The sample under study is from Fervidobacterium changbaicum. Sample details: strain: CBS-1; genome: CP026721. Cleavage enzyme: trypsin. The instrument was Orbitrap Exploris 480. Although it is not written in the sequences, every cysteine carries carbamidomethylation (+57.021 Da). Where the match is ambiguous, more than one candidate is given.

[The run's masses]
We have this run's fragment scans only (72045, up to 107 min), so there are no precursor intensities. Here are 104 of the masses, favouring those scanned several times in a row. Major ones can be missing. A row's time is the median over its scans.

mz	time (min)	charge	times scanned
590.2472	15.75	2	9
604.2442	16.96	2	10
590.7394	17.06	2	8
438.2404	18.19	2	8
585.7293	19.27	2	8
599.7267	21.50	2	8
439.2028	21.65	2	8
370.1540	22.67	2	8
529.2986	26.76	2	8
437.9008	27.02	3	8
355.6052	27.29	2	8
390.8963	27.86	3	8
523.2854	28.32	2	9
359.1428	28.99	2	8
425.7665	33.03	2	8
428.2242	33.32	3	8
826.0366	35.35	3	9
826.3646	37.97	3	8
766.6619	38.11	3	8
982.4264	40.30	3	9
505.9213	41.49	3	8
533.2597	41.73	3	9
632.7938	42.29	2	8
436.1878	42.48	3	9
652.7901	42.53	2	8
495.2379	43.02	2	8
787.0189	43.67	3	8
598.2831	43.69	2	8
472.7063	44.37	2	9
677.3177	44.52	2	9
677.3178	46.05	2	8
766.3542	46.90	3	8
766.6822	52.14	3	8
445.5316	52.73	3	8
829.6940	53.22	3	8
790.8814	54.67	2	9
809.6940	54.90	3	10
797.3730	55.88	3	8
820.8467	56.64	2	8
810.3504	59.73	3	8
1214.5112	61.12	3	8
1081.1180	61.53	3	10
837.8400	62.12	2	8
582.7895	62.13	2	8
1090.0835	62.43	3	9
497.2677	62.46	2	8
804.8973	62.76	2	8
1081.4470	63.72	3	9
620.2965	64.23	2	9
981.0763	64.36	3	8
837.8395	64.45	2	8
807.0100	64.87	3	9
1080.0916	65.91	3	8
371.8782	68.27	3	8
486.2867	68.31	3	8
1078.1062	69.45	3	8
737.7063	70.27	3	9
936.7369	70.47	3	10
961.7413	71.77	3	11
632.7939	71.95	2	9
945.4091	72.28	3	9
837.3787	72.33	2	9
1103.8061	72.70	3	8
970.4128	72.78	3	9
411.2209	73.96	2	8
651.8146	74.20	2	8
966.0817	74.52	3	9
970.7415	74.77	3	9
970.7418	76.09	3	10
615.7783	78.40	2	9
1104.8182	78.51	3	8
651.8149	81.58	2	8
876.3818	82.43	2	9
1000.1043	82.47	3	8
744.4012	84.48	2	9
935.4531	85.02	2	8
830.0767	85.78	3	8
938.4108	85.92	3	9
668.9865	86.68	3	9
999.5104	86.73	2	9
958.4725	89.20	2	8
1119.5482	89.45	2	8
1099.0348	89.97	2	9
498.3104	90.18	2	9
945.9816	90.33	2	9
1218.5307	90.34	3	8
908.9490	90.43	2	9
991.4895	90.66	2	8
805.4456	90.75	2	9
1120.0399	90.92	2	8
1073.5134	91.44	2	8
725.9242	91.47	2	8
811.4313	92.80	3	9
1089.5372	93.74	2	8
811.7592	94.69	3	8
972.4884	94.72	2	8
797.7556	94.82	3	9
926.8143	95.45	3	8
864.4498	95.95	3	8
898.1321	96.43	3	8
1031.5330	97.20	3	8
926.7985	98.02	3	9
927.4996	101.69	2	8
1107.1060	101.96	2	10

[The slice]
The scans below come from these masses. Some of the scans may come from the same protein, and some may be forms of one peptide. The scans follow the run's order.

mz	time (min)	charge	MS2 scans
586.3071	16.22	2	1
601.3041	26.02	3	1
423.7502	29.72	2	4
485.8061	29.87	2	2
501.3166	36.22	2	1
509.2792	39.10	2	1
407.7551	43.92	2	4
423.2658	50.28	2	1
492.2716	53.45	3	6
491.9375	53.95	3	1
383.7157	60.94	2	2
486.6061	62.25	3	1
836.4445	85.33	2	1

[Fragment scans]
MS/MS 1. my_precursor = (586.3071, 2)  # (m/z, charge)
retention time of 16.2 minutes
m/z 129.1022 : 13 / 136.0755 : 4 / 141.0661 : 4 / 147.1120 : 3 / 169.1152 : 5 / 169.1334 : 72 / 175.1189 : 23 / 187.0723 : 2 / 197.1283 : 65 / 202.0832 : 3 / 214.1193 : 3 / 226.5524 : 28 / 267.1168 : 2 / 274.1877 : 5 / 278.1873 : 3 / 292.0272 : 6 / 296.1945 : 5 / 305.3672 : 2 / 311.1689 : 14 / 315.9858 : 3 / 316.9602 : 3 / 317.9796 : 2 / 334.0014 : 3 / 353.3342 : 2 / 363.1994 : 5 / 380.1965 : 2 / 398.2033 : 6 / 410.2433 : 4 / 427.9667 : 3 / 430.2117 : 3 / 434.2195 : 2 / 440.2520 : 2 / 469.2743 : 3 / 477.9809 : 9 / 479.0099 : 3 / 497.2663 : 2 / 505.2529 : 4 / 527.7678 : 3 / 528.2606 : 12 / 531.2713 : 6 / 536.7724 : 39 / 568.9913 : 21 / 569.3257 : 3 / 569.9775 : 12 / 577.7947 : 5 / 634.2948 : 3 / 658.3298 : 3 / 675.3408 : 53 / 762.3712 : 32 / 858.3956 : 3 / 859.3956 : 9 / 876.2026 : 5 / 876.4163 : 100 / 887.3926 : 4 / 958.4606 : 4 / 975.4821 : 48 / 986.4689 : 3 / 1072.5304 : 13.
Plausible peptides:
1) VPVNSPSQSTR (near certain)
Protein: DUF4912 domain-containing protein (CBS1_03535, A0ABX5QUT5)
Assigned peaks: 175.1189 = y1 +R, 363.1994 = y3 +ST, 675.3408 = y6 +PSQ, 762.3712 = y7 +S, 876.4163 = y8 +N, 975.4821 = y9 +V, 1072.5304 = y10 +P, 536.7724 = y10++, 197.1283 = b2 +VP, 296.1945 = b3 +V, 410.2433 = b4 +N, 497.2663 = b5 +S, 858.3956 = y8-H2O, 859.3956 = y8-NH3, 958.4606 = y9-NH3, 527.7678 = y10-H2O++, 528.2606 = y10-NH3++, 278.1873 = b3-H2O, 169.1334 = a2, 469.2743 = a5, 577.7947 = prec-NH3++, 202.0832 = int(NS), 214.1193 = int(VN), 311.1689 = int(PVN), 398.2033 = int(PVNS)

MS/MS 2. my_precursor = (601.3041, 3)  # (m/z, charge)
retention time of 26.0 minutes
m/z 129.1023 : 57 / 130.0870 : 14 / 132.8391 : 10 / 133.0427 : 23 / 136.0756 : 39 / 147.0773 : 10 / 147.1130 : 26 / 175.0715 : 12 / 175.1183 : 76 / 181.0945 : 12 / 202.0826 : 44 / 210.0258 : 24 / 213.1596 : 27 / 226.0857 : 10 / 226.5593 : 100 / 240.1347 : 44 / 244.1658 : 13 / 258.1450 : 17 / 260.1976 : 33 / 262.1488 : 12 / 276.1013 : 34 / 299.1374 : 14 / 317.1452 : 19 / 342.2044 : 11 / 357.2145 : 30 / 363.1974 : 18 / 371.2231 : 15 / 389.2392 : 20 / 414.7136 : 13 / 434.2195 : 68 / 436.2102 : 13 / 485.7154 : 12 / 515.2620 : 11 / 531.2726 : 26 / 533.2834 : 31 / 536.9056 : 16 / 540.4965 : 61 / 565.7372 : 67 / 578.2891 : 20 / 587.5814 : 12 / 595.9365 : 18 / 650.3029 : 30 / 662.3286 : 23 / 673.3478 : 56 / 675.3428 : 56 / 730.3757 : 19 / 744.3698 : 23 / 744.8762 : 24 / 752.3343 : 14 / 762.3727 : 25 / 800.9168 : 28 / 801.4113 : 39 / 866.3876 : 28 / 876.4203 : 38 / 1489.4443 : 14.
Relative to scan 1, the neutral mass is about 630.29 Da heavier. Recurring here: scan 1's y1, y3, y6, y7 and y8.
Plausible peptides:
1) SNLCRVPVNSPSQSTR (near certain)
Protein: DUF4912 domain-containing protein (CBS1_03535, A0ABX5QUT5)
Assigned peaks: 175.1183 = y1 +R, 363.1974 = y3 +ST, 578.2891 = y5 +SQ, 675.3428 = y6 +P, 762.3727 = y7 +S, 876.4203 = y8 +N, 744.3698 = y13++, 800.9168 = y14++ +L, 202.0826 = b2 +SN, 730.3757 = b6, 299.1374 = int(NSP), 317.1452 = int(QST), 133.0427 = C(cam) immonium, 744.8762 = y13++ isotope, 801.4113 = y14++ isotope

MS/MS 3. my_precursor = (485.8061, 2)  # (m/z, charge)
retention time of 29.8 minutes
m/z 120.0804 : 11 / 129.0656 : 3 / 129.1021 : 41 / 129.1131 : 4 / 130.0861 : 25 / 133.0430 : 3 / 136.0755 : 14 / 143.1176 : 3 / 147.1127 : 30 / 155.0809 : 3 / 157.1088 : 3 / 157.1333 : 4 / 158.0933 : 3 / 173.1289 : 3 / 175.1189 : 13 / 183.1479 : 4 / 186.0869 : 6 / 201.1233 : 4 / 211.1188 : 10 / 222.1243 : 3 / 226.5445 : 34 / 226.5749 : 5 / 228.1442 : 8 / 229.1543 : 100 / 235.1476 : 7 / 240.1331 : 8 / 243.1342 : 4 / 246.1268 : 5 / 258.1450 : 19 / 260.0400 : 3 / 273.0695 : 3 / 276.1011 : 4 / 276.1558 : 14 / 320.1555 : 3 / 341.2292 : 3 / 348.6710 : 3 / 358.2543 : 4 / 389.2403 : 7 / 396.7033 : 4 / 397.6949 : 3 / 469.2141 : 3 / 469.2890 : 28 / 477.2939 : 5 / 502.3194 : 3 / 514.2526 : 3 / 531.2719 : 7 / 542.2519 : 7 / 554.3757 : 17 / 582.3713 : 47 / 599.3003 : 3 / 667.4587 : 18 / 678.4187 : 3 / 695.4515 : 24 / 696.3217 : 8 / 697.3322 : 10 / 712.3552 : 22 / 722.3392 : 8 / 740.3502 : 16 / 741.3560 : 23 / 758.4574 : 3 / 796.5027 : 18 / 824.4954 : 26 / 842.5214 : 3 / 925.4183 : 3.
Plausible peptides:
1) RALQILEK (near certain)
Protein: Peptidase (CBS1_05550, A0AAE6CE04)
Assigned peaks: 147.1127 = y1 +K, 276.1558 = y2 +E, 389.2403 = y3 +L, 502.3194 = y4 +I, 228.1442 = b2 +RA, 341.2292 = b3 +L, 469.2890 = b4 +Q, 235.1476 = b4++, 582.3713 = b5 +I, 695.4515 = b6 +L, 824.4954 = b7 +E, 129.1021 = y1-H2O, 130.0861 = y1-NH3, 258.1450 = y2-H2O, 796.5027 = y7-H2O, 211.1188 = b2-NH3, 678.4187 = b6-NH3, 129.1131 = a1, 554.3757 = a5, 667.4587 = a6, 477.2939 = prec-NH3++

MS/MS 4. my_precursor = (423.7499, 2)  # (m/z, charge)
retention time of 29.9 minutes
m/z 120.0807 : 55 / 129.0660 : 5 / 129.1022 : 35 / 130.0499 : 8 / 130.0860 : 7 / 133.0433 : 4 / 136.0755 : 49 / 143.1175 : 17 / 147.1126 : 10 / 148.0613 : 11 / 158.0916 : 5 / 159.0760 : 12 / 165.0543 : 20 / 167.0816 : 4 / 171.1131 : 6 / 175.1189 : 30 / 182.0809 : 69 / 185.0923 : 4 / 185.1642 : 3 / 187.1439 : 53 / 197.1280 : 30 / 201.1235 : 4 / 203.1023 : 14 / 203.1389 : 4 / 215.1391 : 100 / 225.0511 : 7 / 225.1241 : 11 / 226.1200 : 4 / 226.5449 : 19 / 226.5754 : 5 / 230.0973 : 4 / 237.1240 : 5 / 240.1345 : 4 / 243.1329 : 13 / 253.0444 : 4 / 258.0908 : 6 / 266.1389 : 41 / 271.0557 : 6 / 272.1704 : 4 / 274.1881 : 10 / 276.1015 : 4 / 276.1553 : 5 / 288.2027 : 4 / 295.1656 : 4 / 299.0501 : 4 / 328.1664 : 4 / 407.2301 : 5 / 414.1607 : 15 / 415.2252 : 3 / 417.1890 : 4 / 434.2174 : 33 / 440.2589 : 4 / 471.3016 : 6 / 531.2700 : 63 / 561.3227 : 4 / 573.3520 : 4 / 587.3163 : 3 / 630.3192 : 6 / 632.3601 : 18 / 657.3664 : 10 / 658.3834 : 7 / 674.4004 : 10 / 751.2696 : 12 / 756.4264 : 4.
Plausible peptides: none found

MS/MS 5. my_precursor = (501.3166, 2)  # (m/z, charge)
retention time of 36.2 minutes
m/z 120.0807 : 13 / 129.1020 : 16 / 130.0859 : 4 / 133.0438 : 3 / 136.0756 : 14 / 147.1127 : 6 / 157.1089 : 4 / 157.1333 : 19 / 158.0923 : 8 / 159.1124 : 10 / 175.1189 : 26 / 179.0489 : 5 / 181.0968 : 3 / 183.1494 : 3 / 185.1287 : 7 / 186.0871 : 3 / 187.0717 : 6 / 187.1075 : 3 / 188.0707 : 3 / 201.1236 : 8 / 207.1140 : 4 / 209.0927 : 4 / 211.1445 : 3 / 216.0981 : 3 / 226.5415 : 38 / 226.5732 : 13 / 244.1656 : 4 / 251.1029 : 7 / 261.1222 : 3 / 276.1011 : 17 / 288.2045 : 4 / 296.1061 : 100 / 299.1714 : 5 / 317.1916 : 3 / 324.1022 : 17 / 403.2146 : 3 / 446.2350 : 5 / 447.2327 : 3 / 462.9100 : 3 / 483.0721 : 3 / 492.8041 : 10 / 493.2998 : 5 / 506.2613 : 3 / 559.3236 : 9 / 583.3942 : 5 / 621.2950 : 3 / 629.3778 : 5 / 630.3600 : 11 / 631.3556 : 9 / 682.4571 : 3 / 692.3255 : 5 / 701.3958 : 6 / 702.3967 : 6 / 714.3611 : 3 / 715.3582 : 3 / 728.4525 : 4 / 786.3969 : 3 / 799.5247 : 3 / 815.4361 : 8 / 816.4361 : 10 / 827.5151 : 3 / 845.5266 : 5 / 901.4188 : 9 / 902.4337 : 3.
Plausible peptides:
1) RYVPLVVR (near certain)
Protein: Peptidase (CBS1_05550, A0AAE6CE04)
Assigned peaks: 175.1189 = y1 +R, 583.3942 = y5, 682.4571 = y6 +V, 845.5266 = y7 +Y, 629.3778 = b5, 728.4525 = b6 +V, 827.5151 = b7 +V, 157.1089 = y1-H2O, 158.0923 = y1-NH3, 799.5247 = a7, 492.8041 = prec-NH3++, 136.0756 = Y immonium

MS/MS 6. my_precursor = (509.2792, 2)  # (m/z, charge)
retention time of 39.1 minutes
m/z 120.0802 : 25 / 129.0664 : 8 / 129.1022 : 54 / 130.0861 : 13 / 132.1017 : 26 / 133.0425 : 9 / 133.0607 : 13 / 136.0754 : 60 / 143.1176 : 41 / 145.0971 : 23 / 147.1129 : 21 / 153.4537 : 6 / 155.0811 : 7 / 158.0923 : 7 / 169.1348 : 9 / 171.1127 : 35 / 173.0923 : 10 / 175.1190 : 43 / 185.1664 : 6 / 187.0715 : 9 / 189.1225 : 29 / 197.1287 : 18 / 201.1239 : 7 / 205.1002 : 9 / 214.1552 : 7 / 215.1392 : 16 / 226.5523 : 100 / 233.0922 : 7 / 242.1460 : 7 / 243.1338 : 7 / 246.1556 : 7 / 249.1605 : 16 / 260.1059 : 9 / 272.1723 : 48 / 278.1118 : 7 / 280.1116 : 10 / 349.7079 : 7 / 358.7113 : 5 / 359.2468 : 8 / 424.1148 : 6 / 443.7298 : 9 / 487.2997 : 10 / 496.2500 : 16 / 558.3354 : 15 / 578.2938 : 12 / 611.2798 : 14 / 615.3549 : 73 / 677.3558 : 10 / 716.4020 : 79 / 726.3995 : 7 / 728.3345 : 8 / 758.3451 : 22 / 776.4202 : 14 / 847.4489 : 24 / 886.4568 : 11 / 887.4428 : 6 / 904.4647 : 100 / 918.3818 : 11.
Plausible peptides:
1) IGMTGAQLAR (near certain)
Protein: Peptidase (CBS1_05550, A0AAE6CE04)
Assigned peaks: 175.1190 = y1 +R, 246.1556 = y2 +A, 359.2468 = y3 +L, 487.2997 = y4 +Q, 558.3354 = y5 +A, 615.3549 = y6 +G, 716.4020 = y7 +T, 358.7113 = y7++, 847.4489 = y8 +M, 904.4647 = y9 +G, 171.1127 = b2 +IG, 158.0923 = y1-NH3, 886.4568 = y9-H2O, 887.4428 = y9-NH3, 443.7298 = y9-H2O++, 143.1176 = a2

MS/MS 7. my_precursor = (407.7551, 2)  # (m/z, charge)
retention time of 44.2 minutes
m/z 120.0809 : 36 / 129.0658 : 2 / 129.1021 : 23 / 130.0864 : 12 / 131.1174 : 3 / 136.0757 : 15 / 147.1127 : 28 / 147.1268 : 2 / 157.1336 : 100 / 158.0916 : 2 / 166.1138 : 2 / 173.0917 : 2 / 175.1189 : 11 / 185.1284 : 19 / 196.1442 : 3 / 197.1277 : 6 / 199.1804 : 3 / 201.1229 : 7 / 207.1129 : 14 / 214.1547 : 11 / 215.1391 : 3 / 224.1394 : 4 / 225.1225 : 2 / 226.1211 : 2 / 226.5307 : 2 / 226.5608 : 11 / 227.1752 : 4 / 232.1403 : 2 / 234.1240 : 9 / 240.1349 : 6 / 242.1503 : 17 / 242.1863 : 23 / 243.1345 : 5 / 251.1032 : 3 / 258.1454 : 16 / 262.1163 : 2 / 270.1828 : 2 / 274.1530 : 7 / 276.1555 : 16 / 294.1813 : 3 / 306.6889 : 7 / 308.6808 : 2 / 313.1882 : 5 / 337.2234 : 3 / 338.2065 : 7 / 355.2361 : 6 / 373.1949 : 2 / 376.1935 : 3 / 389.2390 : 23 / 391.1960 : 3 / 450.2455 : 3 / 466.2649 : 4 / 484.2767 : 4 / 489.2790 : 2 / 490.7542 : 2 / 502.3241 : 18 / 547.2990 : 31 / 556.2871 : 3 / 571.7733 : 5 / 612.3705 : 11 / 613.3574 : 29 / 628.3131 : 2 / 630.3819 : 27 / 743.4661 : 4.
Relative to scan 3, this peptide measures about 156.10 Da lighter. Shared peaks include scan 3's y1, y2, y3 and y4. Shifted by that mass: that scan's b3 to 185.1284 (b2 here), b4 to 313.1882 (b3 here).
Plausible peptides:
1) ALQILEK (very likely)
2) ALQIIEK (long shot)
Mass alone cannot separate the I and L versions.
Protein: Peptidase (CBS1_05550, A0AAE6CE04)
Assigned peaks (best match): 147.1127 = y1 +K, 276.1555 = y2 +E, 389.2390 = y3 +L, 502.3241 = y4 +I, 630.3819 = y5 +Q, 743.4661 = y6 +L, 185.1284 = b2 +AL, 313.1882 = b3 +Q, 129.1021 = y1-H2O, 130.0864 = y1-NH3, 258.1454 = y2-H2O, 612.3705 = y5-H2O, 613.3574 = y5-NH3, 306.6889 = y5-H2O++, 157.1336 = a2, 199.1804 = int(IL-CO), 214.1547 = int(LQ-CO), 215.1391 = int(LE-CO), 225.1225 = int(LE-H2O), 227.1752 = int(IL), 242.1503 = int(LQ), 243.1345 = int(LE), 355.2361 = int(LQI), 484.2767 = int(QILE)

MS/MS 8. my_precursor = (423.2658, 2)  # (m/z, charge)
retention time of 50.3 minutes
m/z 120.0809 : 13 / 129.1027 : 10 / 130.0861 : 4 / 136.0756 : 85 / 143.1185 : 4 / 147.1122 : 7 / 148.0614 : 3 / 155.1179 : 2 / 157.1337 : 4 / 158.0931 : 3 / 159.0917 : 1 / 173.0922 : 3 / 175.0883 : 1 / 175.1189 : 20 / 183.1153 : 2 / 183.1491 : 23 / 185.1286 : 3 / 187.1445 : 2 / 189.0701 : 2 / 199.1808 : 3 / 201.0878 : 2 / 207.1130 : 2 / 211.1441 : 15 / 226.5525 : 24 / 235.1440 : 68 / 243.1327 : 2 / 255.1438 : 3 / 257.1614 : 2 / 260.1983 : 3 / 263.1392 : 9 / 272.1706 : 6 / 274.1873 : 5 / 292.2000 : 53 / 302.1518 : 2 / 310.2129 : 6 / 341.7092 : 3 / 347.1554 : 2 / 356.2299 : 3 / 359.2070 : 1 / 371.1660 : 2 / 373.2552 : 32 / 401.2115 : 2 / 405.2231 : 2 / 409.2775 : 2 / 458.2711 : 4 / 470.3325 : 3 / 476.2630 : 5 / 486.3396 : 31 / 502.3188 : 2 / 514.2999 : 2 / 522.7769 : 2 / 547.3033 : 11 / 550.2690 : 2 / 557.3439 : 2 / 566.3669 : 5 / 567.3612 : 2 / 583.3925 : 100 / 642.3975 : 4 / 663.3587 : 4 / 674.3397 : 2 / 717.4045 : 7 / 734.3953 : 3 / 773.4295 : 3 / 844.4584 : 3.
Plausible peptides:
1) YVPLVVR (very likely)
Protein: Peptidase (CBS1_05550, A0AAE6CE04)
Assigned peaks: 175.1189 = y1 +R, 274.1873 = y2 +V, 373.2552 = y3 +V, 486.3396 = y4 +L, 583.3925 = y5 +P, 292.2000 = y5++, 263.1392 = b2 +YV, 158.0931 = y1-NH3, 257.1614 = y2-NH3, 356.2299 = y3-NH3, 566.3669 = y5-NH3, 235.1440 = a2, 183.1491 = int(PL-CO), 211.1441 = int(PL), 310.2129 = int(VPL), 409.2775 = int(VPLV), 136.0756 = Y immonium

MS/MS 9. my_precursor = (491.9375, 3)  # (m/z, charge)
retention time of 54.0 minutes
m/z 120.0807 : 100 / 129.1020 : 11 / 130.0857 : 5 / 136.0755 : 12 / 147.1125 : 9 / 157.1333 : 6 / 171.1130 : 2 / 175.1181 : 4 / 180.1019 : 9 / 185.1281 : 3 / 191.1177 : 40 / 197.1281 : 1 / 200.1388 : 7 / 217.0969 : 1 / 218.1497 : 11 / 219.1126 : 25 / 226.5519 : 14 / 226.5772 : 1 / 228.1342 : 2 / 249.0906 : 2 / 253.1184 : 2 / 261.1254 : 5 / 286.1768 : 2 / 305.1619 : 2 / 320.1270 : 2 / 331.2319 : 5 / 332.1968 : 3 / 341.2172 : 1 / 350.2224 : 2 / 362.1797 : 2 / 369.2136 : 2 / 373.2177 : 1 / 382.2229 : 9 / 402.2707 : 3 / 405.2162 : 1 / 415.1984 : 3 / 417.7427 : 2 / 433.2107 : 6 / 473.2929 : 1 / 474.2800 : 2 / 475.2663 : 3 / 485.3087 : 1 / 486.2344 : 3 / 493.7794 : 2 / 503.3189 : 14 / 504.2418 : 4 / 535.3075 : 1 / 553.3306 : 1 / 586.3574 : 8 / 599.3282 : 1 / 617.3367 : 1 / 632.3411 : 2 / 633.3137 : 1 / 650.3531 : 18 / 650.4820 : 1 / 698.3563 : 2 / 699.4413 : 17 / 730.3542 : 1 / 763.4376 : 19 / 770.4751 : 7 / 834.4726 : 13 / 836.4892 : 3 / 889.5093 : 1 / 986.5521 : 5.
Plausible peptides:
1) NLLM[+15.9949]PTDELKGVK (very likely)
Protein: Peptidase (CBS1_05550, A0AAE6CE04)
Assigned peaks: 147.1125 = y1 +K, 986.5521 = y9, 493.7794 = y9++, 228.1342 = b2 +NL, 341.2172 = b3 +L, 129.1020 = y1-H2O, 130.0857 = y1-NH3, 286.1768 = y3-NH3, 200.1388 = a2
Looks chimeric with: FALM[+15.9949]TAIAK (2+), giving 218.1497 = y2, 219.1126 = b2, 331.2319 = y3, 332.1968 = b3, 402.2707 = y4, 503.3189 = y5, 650.3531 = y6, 763.4376 = y7, 834.4726 = y8

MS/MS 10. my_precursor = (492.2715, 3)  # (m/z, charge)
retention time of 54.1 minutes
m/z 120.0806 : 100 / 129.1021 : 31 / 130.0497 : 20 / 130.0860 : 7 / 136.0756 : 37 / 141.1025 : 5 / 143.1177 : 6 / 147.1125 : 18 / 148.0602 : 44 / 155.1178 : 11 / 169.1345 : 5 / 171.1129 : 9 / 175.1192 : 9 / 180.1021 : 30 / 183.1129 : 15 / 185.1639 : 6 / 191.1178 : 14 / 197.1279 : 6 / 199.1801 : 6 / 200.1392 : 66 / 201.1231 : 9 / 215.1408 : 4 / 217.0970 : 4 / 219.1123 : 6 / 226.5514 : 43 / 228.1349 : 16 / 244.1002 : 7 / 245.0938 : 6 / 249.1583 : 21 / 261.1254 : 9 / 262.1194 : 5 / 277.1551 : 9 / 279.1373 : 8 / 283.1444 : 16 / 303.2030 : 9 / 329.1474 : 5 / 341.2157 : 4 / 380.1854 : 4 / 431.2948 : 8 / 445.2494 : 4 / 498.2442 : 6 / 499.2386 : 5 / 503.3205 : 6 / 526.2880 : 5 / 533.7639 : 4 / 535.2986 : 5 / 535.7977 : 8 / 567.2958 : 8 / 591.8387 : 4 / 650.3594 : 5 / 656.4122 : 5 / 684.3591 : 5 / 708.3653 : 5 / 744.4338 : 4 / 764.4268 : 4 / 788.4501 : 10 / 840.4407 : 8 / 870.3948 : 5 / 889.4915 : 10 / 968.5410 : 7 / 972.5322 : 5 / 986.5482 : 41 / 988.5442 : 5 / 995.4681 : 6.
Plausible peptides:
1) NLLM[+15.9949]PTDELKGVK via the M+1 peak (near certain)
Protein: Peptidase (CBS1_05550, A0AAE6CE04)
Assigned peaks: 147.1125 = y1 +K, 303.2030 = y3 +GV, 431.2948 = y4 +K, 788.4501 = y7 +DEL, 889.4915 = y8 +T, 445.2494 = y8++, 986.5482 = y9 +P, 567.2958 = y10++ +M[+15.9949], 228.1349 = b2 +NL, 341.2157 = b3 +L, 129.1021 = y1-H2O, 130.0860 = y1-NH3, 968.5410 = y9-H2O, 535.2986 = y10-CH4SO++, 200.1392 = a2, 684.3591 = int(PTDELK), 535.7977 = y10-CH4SO++ isotope

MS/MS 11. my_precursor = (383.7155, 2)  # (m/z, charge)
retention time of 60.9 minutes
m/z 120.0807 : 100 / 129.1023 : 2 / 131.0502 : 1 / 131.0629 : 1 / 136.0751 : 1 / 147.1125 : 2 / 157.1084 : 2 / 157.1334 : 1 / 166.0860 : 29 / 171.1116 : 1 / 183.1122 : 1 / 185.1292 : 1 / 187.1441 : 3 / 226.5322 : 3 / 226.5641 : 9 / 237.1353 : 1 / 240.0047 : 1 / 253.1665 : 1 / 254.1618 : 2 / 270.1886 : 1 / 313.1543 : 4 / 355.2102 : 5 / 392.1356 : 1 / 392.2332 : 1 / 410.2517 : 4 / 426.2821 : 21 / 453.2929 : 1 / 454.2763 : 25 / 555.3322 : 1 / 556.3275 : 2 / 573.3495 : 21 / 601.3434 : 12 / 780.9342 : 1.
Plausible peptides: none found

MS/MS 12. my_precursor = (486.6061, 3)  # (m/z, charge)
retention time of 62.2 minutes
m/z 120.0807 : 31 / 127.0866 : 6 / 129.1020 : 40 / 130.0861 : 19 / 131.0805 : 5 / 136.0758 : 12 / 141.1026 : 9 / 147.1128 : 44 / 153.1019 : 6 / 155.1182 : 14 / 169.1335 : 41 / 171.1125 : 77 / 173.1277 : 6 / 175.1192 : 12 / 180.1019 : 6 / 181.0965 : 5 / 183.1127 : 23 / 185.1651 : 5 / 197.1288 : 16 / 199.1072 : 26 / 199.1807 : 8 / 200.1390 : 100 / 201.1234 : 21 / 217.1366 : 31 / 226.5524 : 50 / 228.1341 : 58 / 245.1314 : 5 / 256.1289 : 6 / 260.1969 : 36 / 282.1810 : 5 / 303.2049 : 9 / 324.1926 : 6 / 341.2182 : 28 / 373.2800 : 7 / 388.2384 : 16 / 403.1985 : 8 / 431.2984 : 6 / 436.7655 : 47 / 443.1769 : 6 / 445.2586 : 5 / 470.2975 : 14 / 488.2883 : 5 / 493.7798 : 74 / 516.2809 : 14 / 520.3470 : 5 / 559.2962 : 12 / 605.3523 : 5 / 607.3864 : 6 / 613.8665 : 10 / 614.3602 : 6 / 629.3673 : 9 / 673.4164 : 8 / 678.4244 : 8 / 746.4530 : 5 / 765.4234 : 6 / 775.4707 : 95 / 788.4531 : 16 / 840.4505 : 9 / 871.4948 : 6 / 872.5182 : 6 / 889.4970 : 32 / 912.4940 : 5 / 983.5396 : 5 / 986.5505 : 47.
Compared with scan 9, the neutral mass is about 15.99 Da lighter. The peaks in common include scan 9's b2, b3, y1, y9 and y9++.
Plausible peptides:
1) NLLMPTDELKGVK (near certain)
Protein: Peptidase (CBS1_05550, A0AAE6CE04)
Assigned peaks: 147.1128 = y1 +K, 303.2049 = y3 +GV, 431.2984 = y4 +K, 673.4164 = y6 +EL, 788.4531 = y7 +D, 889.4970 = y8 +T, 445.2586 = y8++, 986.5505 = y9 +P, 493.7798 = y9++, 559.2962 = y10++ +M, 228.1341 = b2 +NL, 341.2182 = b3 +L, 129.1020 = y1-H2O, 130.0861 = y1-NH3, 871.4948 = y8-H2O, 324.1926 = b3-NH3, 200.1390 = a2, 443.1769 = int(PTDE)
Looks chimeric with: TPPASFLLK (2+), giving 199.1072 = b2, 260.1969 = y2, 373.2800 = y3, 520.3470 = y4, 775.4707 = y7, 872.5182 = y8

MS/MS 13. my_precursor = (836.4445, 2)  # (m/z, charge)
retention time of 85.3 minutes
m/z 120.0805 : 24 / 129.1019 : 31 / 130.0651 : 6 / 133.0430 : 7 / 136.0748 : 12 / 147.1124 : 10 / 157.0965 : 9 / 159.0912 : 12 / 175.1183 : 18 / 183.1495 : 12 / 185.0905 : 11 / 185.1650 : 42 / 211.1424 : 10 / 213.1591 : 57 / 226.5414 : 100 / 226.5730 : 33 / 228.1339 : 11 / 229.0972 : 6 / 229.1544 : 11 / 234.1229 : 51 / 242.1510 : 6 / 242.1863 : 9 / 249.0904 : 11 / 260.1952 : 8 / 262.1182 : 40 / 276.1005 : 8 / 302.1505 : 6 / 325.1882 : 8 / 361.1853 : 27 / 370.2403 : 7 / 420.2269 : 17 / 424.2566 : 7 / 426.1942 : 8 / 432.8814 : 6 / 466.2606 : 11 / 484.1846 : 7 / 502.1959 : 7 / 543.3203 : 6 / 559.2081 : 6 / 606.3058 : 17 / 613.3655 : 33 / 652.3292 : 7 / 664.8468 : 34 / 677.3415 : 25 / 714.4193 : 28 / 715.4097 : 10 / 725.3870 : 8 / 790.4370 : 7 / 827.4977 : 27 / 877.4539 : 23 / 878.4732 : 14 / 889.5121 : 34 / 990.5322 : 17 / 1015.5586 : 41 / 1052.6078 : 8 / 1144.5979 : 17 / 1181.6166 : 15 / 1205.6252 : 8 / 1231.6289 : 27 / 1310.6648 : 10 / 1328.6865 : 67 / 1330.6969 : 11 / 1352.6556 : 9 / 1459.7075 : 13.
Plausible peptides:
1) IVMPSEGMLTPIVER (near certain)
Protein: DUF4912 domain-containing protein (CBS1_03535, A0ABX5QUT5)
Assigned peaks: 175.1183 = y1 +R, 613.3655 = y5, 714.4193 = y6 +T, 827.4977 = y7 +L, 1015.5586 = y9 +GM, 1144.5979 = y10 +E, 1231.6289 = y11 +S, 1328.6865 = y12 +P, 664.8468 = y12++, 213.1591 = b2 +IV, 1310.6648 = y12-H2O, 185.1650 = a2, 302.1505 = int(GML), 502.1959 = int(PSEGM)
Looks chimeric with: LKQIADNLGVTM[+15.9949]SQLSIAWCLK (3+), giving 147.1124 = y1, 242.1863 = b2, 260.1952 = y2, 420.2269 = y3, 606.3058 = y4, 677.3415 = y5, 877.4539 = y7, 1052.6078 = b10, 1205.6252 = y10

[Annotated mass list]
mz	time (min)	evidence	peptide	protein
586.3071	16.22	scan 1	VPVNSPSQSTR	DUF4912 domain-containing protein (A0ABX5QUT5)
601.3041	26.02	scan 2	SNLCRVPVNSPSQSTR	DUF4912 domain-containing protein (A0ABX5QUT5)
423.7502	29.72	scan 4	unknown	-
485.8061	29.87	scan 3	RALQILEK	Peptidase (A0AAE6CE04)
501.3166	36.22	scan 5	RYVPLVVR	Peptidase (A0AAE6CE04)
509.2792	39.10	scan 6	IGMTGAQLAR	Peptidase (A0AAE6CE04)
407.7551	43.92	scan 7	ALQILEK	Peptidase (A0AAE6CE04)
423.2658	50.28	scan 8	YVPLVVR	Peptidase (A0AAE6CE04)
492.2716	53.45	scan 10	NLLM[+15.9949]PTDELKGVK via the M+1 peak	Peptidase (A0AAE6CE04)
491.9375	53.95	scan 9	NLLM[+15.9949]PTDELKGVK	Peptidase (A0AAE6CE04)
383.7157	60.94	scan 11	unknown	-
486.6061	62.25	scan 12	NLLMPTDELKGVK	Peptidase (A0AAE6CE04)
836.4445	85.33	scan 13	IVMPSEGMLTPIVER	DUF4912 domain-containing protein (A0ABX5QUT5)

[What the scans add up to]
- Scans 1, 2 and 13: 3 peptides of DUF4912 domain-containing protein (CBS1_03535, A0ABX5QUT5). These scans cover residues 191-206 and 218-232 of its 262 residues.
- Scans 3, 5, 6, 7, 8, 9, 10 and 12: 6 peptides of Peptidase (CBS1_05550, A0AAE6CE04). These scans cover residues 40-49, 111-118 and 175-195 of its 226 residues.